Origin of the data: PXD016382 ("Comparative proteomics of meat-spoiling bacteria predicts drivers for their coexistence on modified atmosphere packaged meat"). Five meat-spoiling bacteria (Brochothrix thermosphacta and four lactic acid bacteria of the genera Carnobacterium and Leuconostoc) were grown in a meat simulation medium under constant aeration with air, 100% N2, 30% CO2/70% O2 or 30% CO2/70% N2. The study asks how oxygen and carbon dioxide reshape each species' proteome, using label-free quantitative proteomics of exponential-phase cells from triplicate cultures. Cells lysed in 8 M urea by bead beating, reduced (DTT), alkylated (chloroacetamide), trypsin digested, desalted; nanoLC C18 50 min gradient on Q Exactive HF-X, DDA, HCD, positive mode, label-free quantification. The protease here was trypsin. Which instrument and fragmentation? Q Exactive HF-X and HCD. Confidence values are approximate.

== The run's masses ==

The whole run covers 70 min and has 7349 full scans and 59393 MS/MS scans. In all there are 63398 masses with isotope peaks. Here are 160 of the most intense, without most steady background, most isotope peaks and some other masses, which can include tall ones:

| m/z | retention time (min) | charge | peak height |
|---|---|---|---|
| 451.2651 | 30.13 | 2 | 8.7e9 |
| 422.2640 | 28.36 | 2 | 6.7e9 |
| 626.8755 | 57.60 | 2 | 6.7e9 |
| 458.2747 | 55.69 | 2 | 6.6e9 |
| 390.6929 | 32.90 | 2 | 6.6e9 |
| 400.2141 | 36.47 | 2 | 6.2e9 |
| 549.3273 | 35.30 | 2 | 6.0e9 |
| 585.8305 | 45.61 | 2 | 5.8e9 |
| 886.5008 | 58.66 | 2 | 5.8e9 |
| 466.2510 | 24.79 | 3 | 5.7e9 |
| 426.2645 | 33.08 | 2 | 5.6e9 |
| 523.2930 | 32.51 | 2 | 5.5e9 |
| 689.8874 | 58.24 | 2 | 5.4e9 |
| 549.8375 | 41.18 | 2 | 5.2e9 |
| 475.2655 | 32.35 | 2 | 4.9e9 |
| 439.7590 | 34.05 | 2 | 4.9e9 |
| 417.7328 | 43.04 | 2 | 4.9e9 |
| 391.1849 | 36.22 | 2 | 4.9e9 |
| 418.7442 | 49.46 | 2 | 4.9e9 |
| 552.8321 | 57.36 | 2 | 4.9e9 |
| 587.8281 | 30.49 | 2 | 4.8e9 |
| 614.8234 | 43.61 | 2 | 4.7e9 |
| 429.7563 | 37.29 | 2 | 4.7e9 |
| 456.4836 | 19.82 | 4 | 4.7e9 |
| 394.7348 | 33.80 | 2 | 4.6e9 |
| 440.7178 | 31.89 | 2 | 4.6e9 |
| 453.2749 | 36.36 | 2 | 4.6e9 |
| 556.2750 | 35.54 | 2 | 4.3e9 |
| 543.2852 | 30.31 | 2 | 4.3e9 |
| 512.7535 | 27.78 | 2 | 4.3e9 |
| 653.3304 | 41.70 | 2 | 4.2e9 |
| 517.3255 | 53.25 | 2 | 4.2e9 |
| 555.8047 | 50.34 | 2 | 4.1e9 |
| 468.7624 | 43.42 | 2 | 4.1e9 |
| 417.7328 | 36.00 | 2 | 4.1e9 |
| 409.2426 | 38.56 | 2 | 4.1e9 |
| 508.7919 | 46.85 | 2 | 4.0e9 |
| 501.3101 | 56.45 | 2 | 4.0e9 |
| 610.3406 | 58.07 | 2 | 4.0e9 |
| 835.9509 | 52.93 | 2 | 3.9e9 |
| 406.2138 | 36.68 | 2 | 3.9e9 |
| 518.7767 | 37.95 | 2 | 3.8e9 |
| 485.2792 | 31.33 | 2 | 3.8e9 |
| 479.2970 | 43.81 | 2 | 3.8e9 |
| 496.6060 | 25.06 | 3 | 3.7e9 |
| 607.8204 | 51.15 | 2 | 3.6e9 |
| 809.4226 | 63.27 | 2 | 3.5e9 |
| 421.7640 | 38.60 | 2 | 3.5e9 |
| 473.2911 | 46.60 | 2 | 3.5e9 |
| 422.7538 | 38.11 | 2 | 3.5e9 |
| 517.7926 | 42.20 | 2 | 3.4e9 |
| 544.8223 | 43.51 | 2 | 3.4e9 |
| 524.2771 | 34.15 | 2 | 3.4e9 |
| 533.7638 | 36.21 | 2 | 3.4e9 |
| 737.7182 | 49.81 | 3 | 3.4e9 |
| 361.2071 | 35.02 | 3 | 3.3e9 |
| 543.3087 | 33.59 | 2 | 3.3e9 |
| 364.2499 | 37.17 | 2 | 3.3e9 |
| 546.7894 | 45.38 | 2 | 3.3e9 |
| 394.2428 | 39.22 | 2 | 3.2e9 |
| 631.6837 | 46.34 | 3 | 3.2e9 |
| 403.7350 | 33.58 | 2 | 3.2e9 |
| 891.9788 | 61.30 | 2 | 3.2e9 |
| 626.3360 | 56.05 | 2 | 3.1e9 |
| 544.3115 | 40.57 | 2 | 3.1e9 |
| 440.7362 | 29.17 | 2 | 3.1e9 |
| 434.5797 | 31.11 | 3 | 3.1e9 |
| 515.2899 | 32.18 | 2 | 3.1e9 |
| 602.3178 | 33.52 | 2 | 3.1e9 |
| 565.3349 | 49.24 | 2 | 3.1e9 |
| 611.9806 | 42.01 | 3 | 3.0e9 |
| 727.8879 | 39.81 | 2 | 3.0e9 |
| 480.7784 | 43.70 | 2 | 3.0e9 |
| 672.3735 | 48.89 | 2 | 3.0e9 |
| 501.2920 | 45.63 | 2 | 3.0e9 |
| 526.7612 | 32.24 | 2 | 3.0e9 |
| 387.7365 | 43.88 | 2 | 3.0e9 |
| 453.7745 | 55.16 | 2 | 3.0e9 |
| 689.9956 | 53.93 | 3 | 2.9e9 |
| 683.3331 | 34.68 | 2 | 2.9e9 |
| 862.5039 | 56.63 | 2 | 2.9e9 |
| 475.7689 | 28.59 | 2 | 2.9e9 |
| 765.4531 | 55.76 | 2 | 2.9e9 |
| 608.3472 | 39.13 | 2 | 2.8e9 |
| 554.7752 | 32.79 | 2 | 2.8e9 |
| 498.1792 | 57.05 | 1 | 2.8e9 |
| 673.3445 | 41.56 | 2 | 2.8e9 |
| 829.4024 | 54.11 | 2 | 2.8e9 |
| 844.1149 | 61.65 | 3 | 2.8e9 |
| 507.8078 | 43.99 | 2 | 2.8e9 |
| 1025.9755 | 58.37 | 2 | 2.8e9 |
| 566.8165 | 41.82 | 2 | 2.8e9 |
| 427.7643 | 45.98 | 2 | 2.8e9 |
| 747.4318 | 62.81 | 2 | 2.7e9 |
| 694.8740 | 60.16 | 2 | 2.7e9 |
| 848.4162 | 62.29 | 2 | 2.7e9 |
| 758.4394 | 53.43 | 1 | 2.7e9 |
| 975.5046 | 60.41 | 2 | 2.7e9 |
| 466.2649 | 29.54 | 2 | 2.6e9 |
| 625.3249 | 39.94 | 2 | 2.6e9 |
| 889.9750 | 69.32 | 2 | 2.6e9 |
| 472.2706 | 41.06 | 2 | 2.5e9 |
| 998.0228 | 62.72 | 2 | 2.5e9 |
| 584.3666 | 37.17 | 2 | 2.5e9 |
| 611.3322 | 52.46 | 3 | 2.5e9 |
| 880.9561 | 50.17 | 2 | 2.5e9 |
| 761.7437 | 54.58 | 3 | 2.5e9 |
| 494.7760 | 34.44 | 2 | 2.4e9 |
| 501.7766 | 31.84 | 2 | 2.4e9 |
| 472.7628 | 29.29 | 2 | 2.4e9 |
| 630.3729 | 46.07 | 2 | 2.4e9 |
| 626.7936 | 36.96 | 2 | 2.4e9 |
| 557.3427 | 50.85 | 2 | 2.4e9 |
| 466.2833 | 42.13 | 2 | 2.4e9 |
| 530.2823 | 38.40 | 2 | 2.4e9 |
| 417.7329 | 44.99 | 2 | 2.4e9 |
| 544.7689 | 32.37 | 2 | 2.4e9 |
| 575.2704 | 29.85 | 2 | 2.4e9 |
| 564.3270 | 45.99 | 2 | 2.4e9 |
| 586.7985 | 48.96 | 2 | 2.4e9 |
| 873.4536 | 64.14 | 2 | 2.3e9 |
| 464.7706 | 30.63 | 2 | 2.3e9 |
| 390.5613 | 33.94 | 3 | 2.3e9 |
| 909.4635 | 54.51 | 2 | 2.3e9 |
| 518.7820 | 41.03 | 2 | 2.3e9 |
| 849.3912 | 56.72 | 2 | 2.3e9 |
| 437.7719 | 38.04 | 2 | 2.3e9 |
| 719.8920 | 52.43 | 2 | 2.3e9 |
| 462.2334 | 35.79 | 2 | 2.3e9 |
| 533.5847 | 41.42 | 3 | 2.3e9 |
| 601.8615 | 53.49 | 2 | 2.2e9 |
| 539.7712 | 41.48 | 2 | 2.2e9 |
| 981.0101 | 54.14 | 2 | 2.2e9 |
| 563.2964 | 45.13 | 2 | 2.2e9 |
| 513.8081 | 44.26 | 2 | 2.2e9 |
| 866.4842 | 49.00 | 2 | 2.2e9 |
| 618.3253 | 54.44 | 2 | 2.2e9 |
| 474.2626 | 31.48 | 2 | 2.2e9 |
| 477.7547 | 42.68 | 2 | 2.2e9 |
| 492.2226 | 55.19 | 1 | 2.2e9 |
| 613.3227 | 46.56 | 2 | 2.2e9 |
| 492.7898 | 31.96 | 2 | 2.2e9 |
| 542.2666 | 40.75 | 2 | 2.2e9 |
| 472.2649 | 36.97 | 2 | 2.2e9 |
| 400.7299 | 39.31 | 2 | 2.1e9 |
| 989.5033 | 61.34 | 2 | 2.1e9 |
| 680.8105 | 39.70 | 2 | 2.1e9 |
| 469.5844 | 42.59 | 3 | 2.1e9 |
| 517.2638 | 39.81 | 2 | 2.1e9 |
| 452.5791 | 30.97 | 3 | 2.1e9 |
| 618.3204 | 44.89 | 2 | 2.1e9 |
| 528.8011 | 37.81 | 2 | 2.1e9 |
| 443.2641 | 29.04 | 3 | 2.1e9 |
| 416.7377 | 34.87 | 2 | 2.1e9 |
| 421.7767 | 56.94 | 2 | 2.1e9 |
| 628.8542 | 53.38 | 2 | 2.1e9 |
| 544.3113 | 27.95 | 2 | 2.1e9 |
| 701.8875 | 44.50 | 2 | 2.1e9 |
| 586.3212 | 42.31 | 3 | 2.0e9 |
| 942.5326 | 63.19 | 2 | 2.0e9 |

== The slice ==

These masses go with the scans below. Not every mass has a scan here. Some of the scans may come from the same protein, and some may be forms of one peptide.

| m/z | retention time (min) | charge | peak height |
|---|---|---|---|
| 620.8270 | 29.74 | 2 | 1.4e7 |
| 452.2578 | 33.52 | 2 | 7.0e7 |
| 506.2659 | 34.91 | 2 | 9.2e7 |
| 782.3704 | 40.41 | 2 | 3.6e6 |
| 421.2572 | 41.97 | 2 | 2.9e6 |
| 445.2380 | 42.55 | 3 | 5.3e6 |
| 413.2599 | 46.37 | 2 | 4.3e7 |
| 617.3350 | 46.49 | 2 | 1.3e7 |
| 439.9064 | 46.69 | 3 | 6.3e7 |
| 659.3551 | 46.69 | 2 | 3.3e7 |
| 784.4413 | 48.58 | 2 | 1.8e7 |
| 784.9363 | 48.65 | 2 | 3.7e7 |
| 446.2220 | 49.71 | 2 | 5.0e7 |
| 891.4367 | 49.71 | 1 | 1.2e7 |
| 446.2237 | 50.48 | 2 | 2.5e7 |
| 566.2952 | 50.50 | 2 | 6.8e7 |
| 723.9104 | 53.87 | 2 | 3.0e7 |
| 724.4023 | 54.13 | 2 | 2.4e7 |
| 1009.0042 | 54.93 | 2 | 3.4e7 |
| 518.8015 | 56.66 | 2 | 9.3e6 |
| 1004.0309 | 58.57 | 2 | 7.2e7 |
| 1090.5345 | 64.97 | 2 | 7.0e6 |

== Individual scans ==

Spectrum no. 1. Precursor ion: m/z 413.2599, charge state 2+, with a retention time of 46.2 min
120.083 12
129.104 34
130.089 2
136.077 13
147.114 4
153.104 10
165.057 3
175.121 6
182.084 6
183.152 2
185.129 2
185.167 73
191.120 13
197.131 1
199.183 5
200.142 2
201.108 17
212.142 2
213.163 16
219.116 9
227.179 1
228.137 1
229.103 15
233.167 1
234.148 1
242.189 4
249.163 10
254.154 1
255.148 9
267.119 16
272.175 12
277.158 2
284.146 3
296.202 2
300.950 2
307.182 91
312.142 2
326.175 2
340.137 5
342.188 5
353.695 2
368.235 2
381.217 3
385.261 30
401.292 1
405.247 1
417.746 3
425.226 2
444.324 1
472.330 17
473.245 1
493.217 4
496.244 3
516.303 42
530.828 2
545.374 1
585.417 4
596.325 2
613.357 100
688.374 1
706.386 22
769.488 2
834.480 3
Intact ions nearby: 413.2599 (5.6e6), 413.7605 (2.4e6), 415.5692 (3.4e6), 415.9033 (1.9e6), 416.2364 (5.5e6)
Top hit: VIPMLPR, 99%
Ions assigned: y1 175.12 | a2 185.17 | int. PM-28 201.11 | b2 213.16 | int. PM 229.10 | y2-17 255.15 | y2 272.18 | y5^2 307.18 | int. IPM 342.19 | y3-17 368.24 | y3 385.26 | y4 516.30 | y5-17 596.33 | y5 613.36

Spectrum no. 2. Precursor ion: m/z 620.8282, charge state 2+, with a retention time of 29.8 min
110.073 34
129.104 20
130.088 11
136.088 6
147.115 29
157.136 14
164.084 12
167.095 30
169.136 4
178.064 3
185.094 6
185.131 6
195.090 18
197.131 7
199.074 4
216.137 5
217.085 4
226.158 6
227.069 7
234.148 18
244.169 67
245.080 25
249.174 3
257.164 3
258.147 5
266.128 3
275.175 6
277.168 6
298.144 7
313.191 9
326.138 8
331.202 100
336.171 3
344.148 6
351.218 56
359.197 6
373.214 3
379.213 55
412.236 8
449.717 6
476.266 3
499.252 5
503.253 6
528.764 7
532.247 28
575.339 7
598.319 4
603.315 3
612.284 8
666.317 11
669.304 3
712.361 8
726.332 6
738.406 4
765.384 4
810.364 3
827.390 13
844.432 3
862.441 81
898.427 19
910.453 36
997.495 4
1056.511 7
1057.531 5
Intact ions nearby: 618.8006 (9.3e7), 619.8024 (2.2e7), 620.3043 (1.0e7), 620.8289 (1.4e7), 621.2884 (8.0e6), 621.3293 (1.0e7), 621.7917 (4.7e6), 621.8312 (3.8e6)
Top hit: ALGHPVYGDPSK, 99%
Ions assigned: immonium H 110.07 | y1-18 129.10 | y1-17 130.09 | y1 147.12 | a2 157.14 | int. GH-28 167.10 | int. PV-28 169.14 | int. PS 185.09 | b2 185.13 | int. GH 195.09 | int. PV 197.13 | y2-18 216.14 | y2 234.15 | y3-18 313.19 | y3 331.20 | a4 351.22 | b4 379.21 | b5 476.27 | y5 503.25 | y10^2 528.76 | int. PVYGD 532.25 | b6 575.34 | y6 666.32 | b7 738.41 | y7 765.38 | y8-18 844.43 | y8 862.44 | b9 910.45
Likely also present: EDVADNWHQK [z=2] - b2 245.08 | y2 275.18 | b3 344.15 | y3 412.24 | y4 598.32 | y5 712.36 | y6 827.39 | y7 898.43 | y8 997.50

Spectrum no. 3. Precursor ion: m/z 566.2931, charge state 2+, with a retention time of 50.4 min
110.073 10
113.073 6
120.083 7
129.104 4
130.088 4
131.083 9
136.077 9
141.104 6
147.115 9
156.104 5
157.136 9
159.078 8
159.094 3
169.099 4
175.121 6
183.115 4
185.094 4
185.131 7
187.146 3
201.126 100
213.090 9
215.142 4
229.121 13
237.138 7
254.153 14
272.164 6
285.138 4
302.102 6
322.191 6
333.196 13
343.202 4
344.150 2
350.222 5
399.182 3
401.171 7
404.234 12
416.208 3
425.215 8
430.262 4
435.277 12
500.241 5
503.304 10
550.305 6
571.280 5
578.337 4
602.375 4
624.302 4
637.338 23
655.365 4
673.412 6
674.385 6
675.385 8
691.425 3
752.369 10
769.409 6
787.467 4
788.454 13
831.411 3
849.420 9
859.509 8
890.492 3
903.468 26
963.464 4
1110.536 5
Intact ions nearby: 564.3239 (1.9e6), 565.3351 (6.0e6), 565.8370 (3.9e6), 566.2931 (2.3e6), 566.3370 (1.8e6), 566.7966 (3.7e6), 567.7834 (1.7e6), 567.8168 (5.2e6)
Top hit: DIDDAVVAWK, 99%
Ions assigned: y1-18 129.10 | y1-17 130.09 | y1 147.12 | immonium W 159.09 | a2 201.13 | b2 229.12 | int. DDA 302.10 | y2 333.20 | b3 344.15 | int. DDAV 401.17 | y3 404.23 | y4 503.30 | y5 602.38 | y6 673.41 | y8 903.47
Likely also present: GTLAIGEELVK [z=2] - b2 159.08 | b3 272.16 | b4 343.20 | y6 674.39 | y7 787.47

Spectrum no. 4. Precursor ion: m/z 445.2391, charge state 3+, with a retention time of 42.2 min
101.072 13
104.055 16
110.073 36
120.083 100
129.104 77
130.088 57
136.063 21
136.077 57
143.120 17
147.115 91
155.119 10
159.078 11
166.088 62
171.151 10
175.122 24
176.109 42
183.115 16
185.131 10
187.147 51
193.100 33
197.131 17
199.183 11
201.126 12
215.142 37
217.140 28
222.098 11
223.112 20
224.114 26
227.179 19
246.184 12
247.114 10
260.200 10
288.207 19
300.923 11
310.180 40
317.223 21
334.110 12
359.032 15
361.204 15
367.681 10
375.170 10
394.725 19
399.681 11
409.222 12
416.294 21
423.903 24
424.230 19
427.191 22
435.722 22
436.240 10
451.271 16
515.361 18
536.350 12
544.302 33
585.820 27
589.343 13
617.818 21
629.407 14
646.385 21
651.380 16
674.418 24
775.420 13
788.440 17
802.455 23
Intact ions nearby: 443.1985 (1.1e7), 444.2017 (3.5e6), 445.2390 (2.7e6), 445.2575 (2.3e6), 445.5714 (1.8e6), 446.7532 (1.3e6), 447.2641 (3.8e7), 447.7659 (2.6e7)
Top hit: VM(+15.99)GELHDILYK, 99%
Ions assigned: immonium M 104.06 | immonium H 110.07 | y1-18 129.10 | y1-17 130.09 | immonium Y 136.08 | y1 147.12 | b2-64 183.12 | b2 247.11 | y2 310.18 | int. M(+15.99)GE 334.11 | y6^2 394.73 | b7^2 399.68 | p-64^3 423.90 | y7^2 451.27 | y4 536.35 | y9^2 544.30 | y10-64^2 585.82 | y10^2 617.82 | y5 651.38 | y6 788.44

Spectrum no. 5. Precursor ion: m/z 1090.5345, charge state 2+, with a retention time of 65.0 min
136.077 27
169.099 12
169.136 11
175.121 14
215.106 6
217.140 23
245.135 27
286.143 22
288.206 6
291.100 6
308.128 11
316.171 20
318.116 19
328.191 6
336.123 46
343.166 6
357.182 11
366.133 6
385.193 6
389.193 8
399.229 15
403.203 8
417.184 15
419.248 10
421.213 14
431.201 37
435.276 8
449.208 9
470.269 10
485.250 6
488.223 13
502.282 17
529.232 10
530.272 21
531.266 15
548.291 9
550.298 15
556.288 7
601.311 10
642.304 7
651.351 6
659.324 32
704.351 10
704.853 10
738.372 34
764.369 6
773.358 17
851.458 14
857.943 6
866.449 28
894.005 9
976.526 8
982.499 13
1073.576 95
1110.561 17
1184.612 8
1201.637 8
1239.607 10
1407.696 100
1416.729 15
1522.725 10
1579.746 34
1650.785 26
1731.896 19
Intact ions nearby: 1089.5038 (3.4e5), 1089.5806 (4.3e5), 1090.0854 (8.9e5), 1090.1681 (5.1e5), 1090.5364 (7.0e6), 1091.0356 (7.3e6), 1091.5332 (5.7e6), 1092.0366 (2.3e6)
Top hit: LMADVAGDPAEQMISTMMLR, 99%
Ions assigned: int. PA 169.10 | y1 175.12 | int. DV 215.11 | a2 217.14 | b2 245.14 | int. ADV 286.14 | y2 288.21 | b3 316.17 | int. MAD 318.12 | int. DVAG 343.17 | int. ADVA 357.18 | a4 403.20 | int. MADV 417.18 | y3 419.25 | b4 431.20 | b5 530.27 | b6 601.31 | y12^2 704.35 | y12^2 M+1 704.85 | y6 738.37 | b8 773.36 | y7 851.46 | y8 982.50 | y9 1110.56 | y10 1239.61 | y12 1407.70 | y13 1522.73 | y14 1579.75 | y15 1650.79

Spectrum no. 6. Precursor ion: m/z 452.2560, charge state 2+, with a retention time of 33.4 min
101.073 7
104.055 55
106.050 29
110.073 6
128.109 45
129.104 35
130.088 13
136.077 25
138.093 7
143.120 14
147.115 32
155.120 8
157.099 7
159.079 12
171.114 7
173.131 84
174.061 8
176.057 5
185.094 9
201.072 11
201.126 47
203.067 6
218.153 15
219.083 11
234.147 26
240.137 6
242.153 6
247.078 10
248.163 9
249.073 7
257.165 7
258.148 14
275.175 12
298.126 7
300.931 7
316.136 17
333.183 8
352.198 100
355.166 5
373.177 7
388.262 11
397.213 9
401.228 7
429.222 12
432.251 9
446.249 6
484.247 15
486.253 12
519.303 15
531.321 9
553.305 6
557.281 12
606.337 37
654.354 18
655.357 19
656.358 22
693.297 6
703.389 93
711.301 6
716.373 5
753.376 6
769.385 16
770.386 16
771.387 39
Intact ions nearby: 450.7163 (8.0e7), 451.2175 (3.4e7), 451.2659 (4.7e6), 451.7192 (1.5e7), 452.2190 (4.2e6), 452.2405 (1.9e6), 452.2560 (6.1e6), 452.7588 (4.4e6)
Top hit: VTPSMLQK, 99%
Ions assigned: immonium Q 101.07 | immonium M 104.06 | y1-18 129.10 | y1-17 130.09 | y1 147.12 | int. PS-28 157.10 | a2 173.13 | int. PS 185.09 | int. SM-18 201.07 | b2 201.13 | int. SM 219.08 | int. LQ 242.15 | y2-18 257.17 | y2-17 258.15 | y2 275.18 | int. PSM-18 298.13 | int. PSM 316.14 | y6^2 352.20 | y3 388.26 | int. PSML 429.22 | y4 519.30 | int. PSMLQ 557.28 | y5 606.34 | y6 703.39

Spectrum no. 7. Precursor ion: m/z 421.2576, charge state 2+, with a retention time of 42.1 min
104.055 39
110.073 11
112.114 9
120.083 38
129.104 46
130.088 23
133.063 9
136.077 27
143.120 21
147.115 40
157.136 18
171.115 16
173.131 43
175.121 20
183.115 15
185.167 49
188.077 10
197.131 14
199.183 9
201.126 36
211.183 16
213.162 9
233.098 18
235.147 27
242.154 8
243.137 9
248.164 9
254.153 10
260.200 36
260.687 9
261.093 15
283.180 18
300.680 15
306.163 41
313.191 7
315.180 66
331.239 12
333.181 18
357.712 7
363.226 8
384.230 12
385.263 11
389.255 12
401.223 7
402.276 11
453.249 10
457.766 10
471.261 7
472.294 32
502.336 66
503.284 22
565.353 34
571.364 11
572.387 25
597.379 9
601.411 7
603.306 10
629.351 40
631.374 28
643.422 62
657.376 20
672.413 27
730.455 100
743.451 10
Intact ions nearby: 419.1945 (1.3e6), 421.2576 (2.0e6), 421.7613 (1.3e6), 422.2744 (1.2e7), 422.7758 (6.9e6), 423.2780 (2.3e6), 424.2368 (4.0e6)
Compared with scan 1, the neutral mass is about 16.00 Da heavier. The peaks in common include scan 1's b2, y1 and y3. Moved by the same mass, divided by the ion's charge: that scan's y5 to 629.35, y5^2 to 315.18.
Top hit: VIPM(+15.99)LPR, 65%
Ions assigned: immonium M 104.06 | y1 175.12 | a2 185.17 | b2 213.16 | y5-64^2 283.18 | y5^2 315.18 | y3 385.26 | p-64^2 389.26 | y5-64 565.35 | y5 629.35

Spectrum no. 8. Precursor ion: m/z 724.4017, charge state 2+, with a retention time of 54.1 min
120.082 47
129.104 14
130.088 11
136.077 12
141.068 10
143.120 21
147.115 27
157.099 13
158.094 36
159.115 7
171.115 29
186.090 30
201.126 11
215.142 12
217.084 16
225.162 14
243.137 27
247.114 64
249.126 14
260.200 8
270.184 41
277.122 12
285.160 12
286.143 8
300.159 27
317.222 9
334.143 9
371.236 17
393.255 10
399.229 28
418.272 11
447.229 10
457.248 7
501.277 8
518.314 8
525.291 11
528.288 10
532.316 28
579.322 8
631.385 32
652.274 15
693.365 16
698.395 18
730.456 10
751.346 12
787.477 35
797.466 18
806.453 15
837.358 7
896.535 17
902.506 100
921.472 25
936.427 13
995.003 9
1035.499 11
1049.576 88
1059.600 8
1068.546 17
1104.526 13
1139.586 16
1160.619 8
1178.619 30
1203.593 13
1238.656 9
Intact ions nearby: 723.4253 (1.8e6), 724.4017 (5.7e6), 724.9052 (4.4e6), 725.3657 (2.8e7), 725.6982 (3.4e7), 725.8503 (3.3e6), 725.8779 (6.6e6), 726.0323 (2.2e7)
Top hit: VGLEFN(+0.98)GVVNSALK, 99%
Ions assigned: immonium F 120.08 | a2 129.10 | y1-17 130.09 | int. GL-28 143.12 | y1 147.12 | b2 157.10 | int. GL 171.12 | int. LE-28 215.14 | int. LE 243.14 | int. EF-28 249.13 | y2 260.20 | b3 270.18 | int. EF 277.12 | int. GLE 300.16 | a4 371.24 | b4 399.23 | y4 418.27 | int. GLEF 447.23 | y10^2 525.29 | b5-18 528.29 | y5 532.32 | y6 631.39 | y7 730.46 | y8 787.48 | y9 902.51 | y10 1049.58 | y11-18 1160.62 | y11 1178.62

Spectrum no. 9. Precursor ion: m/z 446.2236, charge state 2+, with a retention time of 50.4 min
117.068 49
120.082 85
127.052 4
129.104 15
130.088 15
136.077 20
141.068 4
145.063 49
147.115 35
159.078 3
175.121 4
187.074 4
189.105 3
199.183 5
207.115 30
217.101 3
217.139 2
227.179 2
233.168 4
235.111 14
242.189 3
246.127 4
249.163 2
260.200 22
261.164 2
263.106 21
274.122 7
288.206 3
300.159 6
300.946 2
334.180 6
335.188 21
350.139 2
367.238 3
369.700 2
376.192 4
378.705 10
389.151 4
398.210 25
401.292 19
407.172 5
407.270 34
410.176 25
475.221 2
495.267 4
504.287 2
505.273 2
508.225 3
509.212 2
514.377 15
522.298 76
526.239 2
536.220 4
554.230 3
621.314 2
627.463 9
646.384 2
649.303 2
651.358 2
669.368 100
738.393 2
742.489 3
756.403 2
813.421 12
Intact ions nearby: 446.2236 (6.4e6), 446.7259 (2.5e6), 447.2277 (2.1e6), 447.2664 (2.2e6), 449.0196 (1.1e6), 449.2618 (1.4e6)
Top hit: SFFEFSK, 65%
Ions assigned: immonium F 120.08 | y1-18 129.10 | y1-17 130.09 | y1 147.12 | a2 207.12 | b2-18 217.10 | b2 235.11

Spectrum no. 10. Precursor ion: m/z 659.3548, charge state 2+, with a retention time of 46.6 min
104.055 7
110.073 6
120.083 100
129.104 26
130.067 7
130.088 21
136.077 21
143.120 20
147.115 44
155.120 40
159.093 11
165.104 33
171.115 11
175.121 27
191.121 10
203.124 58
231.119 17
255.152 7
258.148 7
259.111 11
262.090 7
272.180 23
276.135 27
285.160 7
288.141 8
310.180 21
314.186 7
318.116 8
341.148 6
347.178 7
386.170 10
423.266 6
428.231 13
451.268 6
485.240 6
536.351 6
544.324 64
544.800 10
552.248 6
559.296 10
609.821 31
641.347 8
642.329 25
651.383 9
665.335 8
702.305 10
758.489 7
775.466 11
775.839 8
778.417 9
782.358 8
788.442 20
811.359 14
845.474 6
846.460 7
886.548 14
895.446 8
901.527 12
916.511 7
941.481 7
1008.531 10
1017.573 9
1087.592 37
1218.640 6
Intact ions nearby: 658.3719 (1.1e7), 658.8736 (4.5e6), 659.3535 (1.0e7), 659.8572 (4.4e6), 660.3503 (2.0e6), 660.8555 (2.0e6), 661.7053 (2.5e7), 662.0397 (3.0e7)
Compared with scan 4, this peptide measures about 16.00 Da lighter. Shared peaks include that scan's y1, y2, y4, y5, y6 and y7^2. Moved by the same mass, divided by the ion's charge: that scan's b2 to 231.12, y10^2 to 609.82.
Top hit: VMGELHDILYK, 99%
Ions assigned: immonium M 104.06 | immonium H 110.07 | y1-18 129.10 | y1-17 130.09 | immonium Y 136.08 | y1 147.12 | a2 203.12 | b2 231.12 | b3 288.14 | y2 310.18 | int. MGE 318.12 | y3 423.27 | y7^2 451.27 | y4 536.35 | y10^2 609.82 | y5 651.38 | b7 782.36 | y6 788.44 | b8 895.45 | y7 901.53 | b9 1008.53 | y9 1087.59 | y10 1218.64

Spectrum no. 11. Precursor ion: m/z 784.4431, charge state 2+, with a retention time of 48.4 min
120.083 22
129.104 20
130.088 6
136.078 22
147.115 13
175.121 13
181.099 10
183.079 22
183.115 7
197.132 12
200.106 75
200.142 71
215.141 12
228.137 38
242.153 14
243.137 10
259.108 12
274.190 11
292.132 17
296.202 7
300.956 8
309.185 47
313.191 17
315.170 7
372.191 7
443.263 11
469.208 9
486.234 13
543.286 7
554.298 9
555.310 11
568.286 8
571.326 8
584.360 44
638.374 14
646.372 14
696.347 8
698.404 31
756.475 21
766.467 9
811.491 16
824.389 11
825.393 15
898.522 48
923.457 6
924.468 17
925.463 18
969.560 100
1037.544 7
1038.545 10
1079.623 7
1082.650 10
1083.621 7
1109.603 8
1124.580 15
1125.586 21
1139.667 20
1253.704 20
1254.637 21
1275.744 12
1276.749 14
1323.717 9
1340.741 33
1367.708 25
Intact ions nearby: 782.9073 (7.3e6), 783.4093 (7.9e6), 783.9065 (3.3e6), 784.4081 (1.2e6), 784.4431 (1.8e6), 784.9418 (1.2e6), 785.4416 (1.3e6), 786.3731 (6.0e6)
Top hit: NISNGIASLNPNVVR, 99%
Ions assigned: y1 175.12 | a2 200.14 | b2 228.14 | int. GIA 242.15 | int. SNG 259.11 | y2 274.19 | int. NVV 313.19 | b3 315.17 | int. ISNG 372.19 | b5-17 469.21 | b5 486.23 | y5 584.36 | y6 698.40 | y7 811.49 | y8 898.52 | y9 969.56 | y10 1082.65 | y11 1139.67 | y12 1253.70 | y13-17 1323.72 | y13 1340.74

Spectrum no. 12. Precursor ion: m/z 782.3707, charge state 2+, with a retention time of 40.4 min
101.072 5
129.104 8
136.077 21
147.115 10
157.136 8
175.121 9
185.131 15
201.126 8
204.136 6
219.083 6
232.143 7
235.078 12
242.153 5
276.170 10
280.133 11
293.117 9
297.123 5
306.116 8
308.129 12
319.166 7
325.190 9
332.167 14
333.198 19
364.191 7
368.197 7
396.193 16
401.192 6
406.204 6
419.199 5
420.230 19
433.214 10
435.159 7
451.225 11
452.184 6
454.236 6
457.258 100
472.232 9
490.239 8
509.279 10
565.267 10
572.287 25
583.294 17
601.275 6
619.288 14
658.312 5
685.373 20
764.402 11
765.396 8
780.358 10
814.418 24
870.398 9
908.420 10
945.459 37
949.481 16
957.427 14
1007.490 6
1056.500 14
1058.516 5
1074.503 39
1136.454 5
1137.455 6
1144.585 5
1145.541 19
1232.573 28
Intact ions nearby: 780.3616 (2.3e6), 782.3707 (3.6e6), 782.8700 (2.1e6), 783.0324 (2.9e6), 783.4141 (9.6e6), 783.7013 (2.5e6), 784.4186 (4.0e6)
Top hit: LAM(+15.99)SAEMEIDPQGR, 99%
Ions assigned: immonium Q 101.07 | a2 157.14 | y1 175.12 | b2 185.13 | int. AM(+15.99) 219.08 | y2 232.14 | int. M(+15.99)S 235.08 | int. AM(+15.99)S 306.12 | b3 332.17 | b4-18 401.19 | b4 419.20 | int. M(+15.99)SAE 435.16 | int. IDPQ 454.24 | y4 457.26 | b5-18 472.23 | b5 490.24 | y5 572.29 | b6-18 601.28 | b6 619.29 | y6 685.37 | y7 814.42 | y8 945.46 | y9-18 1056.50 | y9 1074.50 | y10 1145.54 | y11 1232.57

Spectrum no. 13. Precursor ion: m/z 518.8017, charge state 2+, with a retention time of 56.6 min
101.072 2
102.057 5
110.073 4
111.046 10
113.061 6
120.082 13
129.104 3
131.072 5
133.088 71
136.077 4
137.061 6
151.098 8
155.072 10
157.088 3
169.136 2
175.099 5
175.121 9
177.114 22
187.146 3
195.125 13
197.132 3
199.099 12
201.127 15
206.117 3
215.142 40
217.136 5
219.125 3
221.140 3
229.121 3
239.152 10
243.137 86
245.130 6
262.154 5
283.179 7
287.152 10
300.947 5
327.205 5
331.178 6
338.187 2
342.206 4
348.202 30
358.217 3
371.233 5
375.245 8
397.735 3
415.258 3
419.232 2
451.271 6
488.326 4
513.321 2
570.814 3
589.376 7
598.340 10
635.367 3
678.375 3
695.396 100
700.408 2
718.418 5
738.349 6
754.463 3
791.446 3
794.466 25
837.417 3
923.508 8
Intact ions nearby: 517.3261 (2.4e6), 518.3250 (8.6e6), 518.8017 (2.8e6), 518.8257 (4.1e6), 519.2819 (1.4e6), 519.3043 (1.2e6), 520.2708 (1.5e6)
Top hit: LEVPFLYR, 99%
Ions assigned: immonium E 102.06 | immonium F 120.08 | immonium Y 136.08 | int. VP-28 169.14 | y1 175.12 | int. VP 197.13 | int. EV-28 201.13 | a2 215.14 | int. PF-28 217.14 | int. EV 229.12 | b2 243.14 | int. PF 245.13 | y2 338.19 | b3 342.21 | y5^2 348.20 | int. PFL 358.22 | y6^2 397.74 | y3 451.27 | y4 598.34 | y5-17 678.38 | y5 695.40 | y6 794.47 | y7 923.51

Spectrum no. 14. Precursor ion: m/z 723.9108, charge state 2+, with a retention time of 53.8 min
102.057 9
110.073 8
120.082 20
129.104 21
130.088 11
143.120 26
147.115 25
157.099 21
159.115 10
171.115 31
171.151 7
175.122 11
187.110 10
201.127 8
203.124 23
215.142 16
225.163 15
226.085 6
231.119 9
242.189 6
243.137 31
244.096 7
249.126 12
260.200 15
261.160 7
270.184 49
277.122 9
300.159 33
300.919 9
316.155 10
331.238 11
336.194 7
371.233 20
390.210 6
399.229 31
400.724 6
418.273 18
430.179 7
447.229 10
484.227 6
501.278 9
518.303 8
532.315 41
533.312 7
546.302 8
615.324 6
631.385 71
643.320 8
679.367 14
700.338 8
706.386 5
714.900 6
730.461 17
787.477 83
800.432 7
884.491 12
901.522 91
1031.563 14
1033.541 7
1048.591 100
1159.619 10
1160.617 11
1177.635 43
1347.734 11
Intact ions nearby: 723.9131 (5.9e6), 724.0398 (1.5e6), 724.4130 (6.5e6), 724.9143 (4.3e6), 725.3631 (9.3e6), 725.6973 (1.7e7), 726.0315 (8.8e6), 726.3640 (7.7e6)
Against scan 8, this peptide measures about 0.98 Da lighter. Recurring here: scan 8's b4, y1, y2, y4, y5, y6, y7 and y8. Shifted by that mass: scan 8's y9 to 901.52, y10 to 1048.59, y11 to 1177.64.
Top hit: VGLEFNGVVNSALK, 99%
Ions assigned: immonium E 102.06 | immonium F 120.08 | a2 129.10 | y1-17 130.09 | int. GL-28 143.12 | y1 147.12 | b2 157.10 | int. GL 171.12 | int. LE-28 215.14 | a3 242.19 | int. LE 243.14 | int. EF-28 249.13 | y2 260.20 | b3 270.18 | int. EF 277.12 | int. GLE 300.16 | y3 331.24 | a4 371.23 | int. LEF 390.21 | b4 399.23 | y4 418.27 | int. GLEF 447.23 | a5 518.30 | y5 532.32 | b5 546.30 | y6 631.39 | b6-17 643.32 | b7-17 700.34 | p-18^2 714.90 | y7 730.46 | y8 787.48 | y9-17 884.49 | y9 901.52 | y10-17 1031.56 | y10 1048.59 | y11-18 1159.62 | y11-17 1160.62 | y11 1177.64 | y13 1347.73

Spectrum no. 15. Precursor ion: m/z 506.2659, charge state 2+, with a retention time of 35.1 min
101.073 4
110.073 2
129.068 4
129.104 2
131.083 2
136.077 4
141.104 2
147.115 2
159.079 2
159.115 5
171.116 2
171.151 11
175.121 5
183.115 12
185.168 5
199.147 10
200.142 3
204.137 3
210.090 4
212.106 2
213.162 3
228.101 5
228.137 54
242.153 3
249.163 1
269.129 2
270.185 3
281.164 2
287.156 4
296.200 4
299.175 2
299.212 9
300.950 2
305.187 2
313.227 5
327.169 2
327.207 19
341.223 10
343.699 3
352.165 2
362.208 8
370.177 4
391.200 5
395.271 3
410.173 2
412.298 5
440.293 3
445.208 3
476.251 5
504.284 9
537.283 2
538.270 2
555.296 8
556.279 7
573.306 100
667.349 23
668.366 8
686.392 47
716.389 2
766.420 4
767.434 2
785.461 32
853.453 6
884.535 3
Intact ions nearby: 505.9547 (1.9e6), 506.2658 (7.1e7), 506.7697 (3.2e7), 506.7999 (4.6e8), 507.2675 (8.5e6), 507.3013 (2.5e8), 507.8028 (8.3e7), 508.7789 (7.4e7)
Top hit: GTSVYLTDR, 90%
Ions assigned: a2 131.08 | immonium Y 136.08 | b2 159.08 | y1 175.12 | b3-18 228.10 | b4-18 327.17 | y3 391.20 | y4 504.28 | y5 667.35 | y6 766.42 | y7 853.45

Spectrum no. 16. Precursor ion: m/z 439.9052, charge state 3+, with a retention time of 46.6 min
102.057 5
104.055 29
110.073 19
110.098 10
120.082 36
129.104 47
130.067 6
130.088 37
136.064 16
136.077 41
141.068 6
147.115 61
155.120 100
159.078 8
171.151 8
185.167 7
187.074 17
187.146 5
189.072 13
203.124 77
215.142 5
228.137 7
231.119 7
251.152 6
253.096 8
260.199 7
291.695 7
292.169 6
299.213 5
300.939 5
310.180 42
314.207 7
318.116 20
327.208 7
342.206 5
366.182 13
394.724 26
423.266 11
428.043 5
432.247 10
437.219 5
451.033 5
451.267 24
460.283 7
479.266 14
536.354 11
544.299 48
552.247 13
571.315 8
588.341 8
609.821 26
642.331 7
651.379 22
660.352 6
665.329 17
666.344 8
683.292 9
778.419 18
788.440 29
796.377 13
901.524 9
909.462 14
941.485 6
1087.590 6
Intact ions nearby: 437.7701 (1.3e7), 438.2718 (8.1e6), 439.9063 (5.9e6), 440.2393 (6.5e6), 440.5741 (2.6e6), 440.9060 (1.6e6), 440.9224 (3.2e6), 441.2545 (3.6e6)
The same neutral mass as scan 10, in a different charge state and at about the same time. Shared peaks include scan 10's y3, y4, y5, y6, y7, y7^2, y9 and y10^2.
Top hit: VMGELHDILYK, 99%
Ions assigned: immonium E 102.06 | immonium M 104.06 | immonium H 110.07 | y1-18 129.10 | y1-17 130.09 | immonium Y 136.08 | y1 147.12 | int. GE-28 159.08 | int. GE 187.07 | int. MG 189.07 | a2 203.12 | b2 231.12 | int. LH 251.15 | int. HD 253.10 | y2-18 292.17 | y2 310.18 | int. MGE 318.12 | int. DIL 342.21 | int. LHD 366.18 | y6^2 394.72 | y3 423.27 | int. GELH 437.22 | y7^2 451.27 | int. LHDI 479.27 | y4 536.35 | y9^2 544.30 | y10^2 609.82 | y5 651.38 | y6 788.44 | y7 901.52 | y9 1087.59

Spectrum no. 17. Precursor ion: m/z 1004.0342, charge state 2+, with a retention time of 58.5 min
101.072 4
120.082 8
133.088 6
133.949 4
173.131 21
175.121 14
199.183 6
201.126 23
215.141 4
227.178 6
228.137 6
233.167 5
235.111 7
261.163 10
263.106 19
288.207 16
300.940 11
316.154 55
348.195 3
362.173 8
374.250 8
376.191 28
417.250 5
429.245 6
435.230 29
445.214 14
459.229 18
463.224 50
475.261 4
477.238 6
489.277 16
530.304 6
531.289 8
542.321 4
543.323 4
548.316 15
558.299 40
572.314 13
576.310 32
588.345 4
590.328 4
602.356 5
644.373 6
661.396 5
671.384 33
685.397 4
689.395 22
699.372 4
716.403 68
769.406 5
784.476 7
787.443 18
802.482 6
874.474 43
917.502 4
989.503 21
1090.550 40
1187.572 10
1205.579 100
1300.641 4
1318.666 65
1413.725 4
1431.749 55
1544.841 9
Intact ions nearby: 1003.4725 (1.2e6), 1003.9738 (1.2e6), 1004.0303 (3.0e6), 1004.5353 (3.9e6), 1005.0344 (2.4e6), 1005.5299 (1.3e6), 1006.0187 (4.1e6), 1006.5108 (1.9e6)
Top hit: TVDFILIDTDSAPTTEIR, 99%
Ions assigned: immonium F 120.08 | a2 173.13 | y1 175.12 | int. IL-28 199.18 | b2 201.13 | int. IL 227.18 | int. FI-28 233.17 | int. DF-28 235.11 | int. FI 261.16 | int. DF 263.11 | y2 288.21 | b3 316.15 | int. VDF 362.17 | int. FIL 374.25 | int. DFI 376.19 | y3 417.25 | a4 435.23 | b4-18 445.21 | b4 463.22 | int. VDFI 475.26 | int. DFIL 489.28 | a5 548.32 | b5-18 558.30 | b5 576.31 | a6 661.40 | b6-18 671.38 | b6 689.40 | y6-17 699.37 | y6 716.40 | b7-18 784.48 | y7 787.44 | b7 802.48 | y8 874.47 | b8 917.50 | y9 989.50 | y10 1090.55 | y11-18 1187.57 | y11 1205.58 | y12 1318.67 | y13 1431.75 | y14 1544.84

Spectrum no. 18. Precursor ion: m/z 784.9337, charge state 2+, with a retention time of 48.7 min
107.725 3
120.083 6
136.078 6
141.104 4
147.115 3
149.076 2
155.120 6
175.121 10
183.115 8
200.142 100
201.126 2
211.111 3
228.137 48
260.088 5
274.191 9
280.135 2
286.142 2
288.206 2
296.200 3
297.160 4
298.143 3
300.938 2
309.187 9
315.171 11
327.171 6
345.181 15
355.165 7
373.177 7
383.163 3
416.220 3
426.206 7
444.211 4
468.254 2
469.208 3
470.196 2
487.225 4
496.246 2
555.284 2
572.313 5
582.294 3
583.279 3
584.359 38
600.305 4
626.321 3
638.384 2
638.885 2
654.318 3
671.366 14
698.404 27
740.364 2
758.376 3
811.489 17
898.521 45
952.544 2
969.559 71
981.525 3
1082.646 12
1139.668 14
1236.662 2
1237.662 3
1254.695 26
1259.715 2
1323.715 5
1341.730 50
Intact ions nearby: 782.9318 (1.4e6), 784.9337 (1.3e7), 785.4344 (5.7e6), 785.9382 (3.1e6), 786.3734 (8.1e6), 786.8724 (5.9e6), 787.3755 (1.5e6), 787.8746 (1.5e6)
Against scan 11, this peptide measures about 0.98 Da heavier. Shared peaks include that scan's y2, y5, y6, y7, y8, y9, y10 and y11. Moved by the same mass: scan 11's b5 to 487.23, y12 to 1254.70, y13 to 1341.73.
Top hit: NISN(+0.98)GIASLNPNVVR, 99%
Ions assigned: y1 175.12 | int. IS-18 183.12 | a2 200.14 | int. IS 201.13 | b2-17 211.11 | b2 228.14 | y2 274.19 | int. N(+0.98)GI 286.14 | b3-18 297.16 | b3-17 298.14 | b3 315.17 | int. ISN(+0.98)G 373.18 | b5-18 469.21 | b5-17 470.20 | b5 487.23 | a6 572.31 | b6-18 582.29 | b6-17 583.28 | y5 584.36 | b6 600.31 | b7-17 654.32 | y13^2 671.37 | y6 698.40 | b8-18 740.36 | b8 758.38 | y7 811.49 | y8 898.52 | y9 969.56 | y10 1082.65 | y11 1139.67 | y12-17 1237.66 | y12 1254.70 | y13-18 1323.72 | y13 1341.73

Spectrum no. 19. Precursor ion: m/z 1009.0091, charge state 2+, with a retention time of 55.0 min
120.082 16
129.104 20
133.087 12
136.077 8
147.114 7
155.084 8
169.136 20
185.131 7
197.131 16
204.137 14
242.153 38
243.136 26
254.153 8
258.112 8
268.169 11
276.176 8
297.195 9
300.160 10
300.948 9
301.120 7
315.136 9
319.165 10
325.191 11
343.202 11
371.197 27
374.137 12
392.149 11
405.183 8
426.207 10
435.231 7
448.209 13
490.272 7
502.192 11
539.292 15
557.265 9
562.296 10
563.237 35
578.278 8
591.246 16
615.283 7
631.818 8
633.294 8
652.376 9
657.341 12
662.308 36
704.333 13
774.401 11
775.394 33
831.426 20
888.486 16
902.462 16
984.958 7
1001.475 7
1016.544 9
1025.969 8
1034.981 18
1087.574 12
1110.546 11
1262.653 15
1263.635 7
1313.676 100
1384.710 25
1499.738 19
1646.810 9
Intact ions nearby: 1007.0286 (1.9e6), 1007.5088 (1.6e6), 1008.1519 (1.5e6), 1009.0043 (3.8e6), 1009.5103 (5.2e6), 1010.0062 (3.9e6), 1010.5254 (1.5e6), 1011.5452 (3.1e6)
Top hit: GAIEFDAPEAQIIVDEDGK, 99%
Ions assigned: immonium F 120.08 | y1-18 129.10 | y1 147.11 | int. AI 185.13 | y2 204.14 | b3 242.15 | int. IE 243.14 | y3 319.17 | a4 343.20 | b4 371.20 | int. EFD-18 374.14 | int. EFD 392.15 | int. PEAQ 426.21 | y4 448.21 | int. PEAQI 539.29 | y5 563.24 | b6-18 615.28 | b6 633.29 | int. PEAQII 652.38 | y12^2 657.34 | y6 662.31 | b7 704.33 | y7 775.39 | y8 888.49 | b10 1001.48 | y9 1016.54 | y10 1087.57 | y12 1313.68 | y13 1384.71 | y14 1499.74 | y15 1646.81

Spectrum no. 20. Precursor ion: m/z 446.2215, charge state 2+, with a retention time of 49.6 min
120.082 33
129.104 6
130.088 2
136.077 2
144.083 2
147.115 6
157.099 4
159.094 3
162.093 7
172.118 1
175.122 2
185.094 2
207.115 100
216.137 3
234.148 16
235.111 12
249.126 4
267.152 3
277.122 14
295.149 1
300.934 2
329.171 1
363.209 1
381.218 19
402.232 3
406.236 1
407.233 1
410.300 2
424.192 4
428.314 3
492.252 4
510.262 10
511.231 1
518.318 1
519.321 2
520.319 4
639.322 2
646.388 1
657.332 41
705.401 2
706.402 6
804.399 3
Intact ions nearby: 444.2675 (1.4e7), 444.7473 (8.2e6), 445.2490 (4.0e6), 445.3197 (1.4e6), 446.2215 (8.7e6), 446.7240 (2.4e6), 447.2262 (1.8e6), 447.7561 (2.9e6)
Top hit: SFFEFSK, 99%
Ions assigned: immonium F 120.08 | y1-18 129.10 | y1-17 130.09 | y1 147.12 | a2 207.12 | y2-18 216.14 | y2 234.15 | b2 235.11 | int. FE-28 249.13 | int. FF-28 267.15 | int. FE 277.12 | int. FF 295.15 | y5^2 329.17 | y3-18 363.21 | y3 381.22 | int. FFE 424.19 | y4-18 492.25 | y4 510.26 | y5-18 639.32 | y5 657.33 | y6 804.40

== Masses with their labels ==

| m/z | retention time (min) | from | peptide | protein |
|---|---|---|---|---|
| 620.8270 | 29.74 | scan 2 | ALGHPVYGDPSK | rnr |
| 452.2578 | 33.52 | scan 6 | VTPSMLQK | rnr |
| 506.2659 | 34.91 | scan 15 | GTSVYLTDR | rnr |
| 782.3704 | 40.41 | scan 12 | LAM(+15.99)SAEMEIDPQGR | rnr |
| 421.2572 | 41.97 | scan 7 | VIPM(+15.99)LPR (uncertain) | rnr, if the peptide is right |
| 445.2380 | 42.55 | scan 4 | VM(+15.99)GELHDILYK | rnr |
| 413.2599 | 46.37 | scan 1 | VIPMLPR | rnr |
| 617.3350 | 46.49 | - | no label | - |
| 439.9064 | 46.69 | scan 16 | VMGELHDILYK | rnr |
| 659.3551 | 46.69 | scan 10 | VMGELHDILYK | rnr |
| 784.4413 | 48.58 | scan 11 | NISNGIASLNPNVVR | rnr |
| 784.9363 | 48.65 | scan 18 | NISN(+0.98)GIASLNPNVVR | rnr |
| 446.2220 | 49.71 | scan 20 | SFFEFSK | rnr |
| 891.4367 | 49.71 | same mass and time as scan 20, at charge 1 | SFFEFSK | rnr |
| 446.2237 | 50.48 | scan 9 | SFFEFSK (uncertain) | rnr, if the peptide is right |
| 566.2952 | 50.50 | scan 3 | DIDDAVVAWK | rnr |
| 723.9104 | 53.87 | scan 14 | VGLEFNGVVNSALK | rnr |
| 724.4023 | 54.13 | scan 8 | VGLEFN(+0.98)GVVNSALK | rnr |
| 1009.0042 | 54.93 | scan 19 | GAIEFDAPEAQIIVDEDGK | rnr |
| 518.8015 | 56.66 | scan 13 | LEVPFLYR | rnr |
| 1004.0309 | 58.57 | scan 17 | TVDFILIDTDSAPTTEIR | rnr |
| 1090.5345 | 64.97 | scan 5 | LMADVAGDPAEQMISTMMLR | rnr |

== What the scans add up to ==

- Scans 1, 2, 3, 4, 5, 6, 8, 10, 11, 12, 13, 14, 15, 16, 17, 18, 19 and 20: 14 peptides of Ribonuclease R (rnr, A0A9Q3XT72). These scans cover residues 272-281, 314-358, 403-413, 419-437, 471-478, 490-536, 631-644 and 706-723 of its 774 residues. Scans 7 and 9 may belong here too.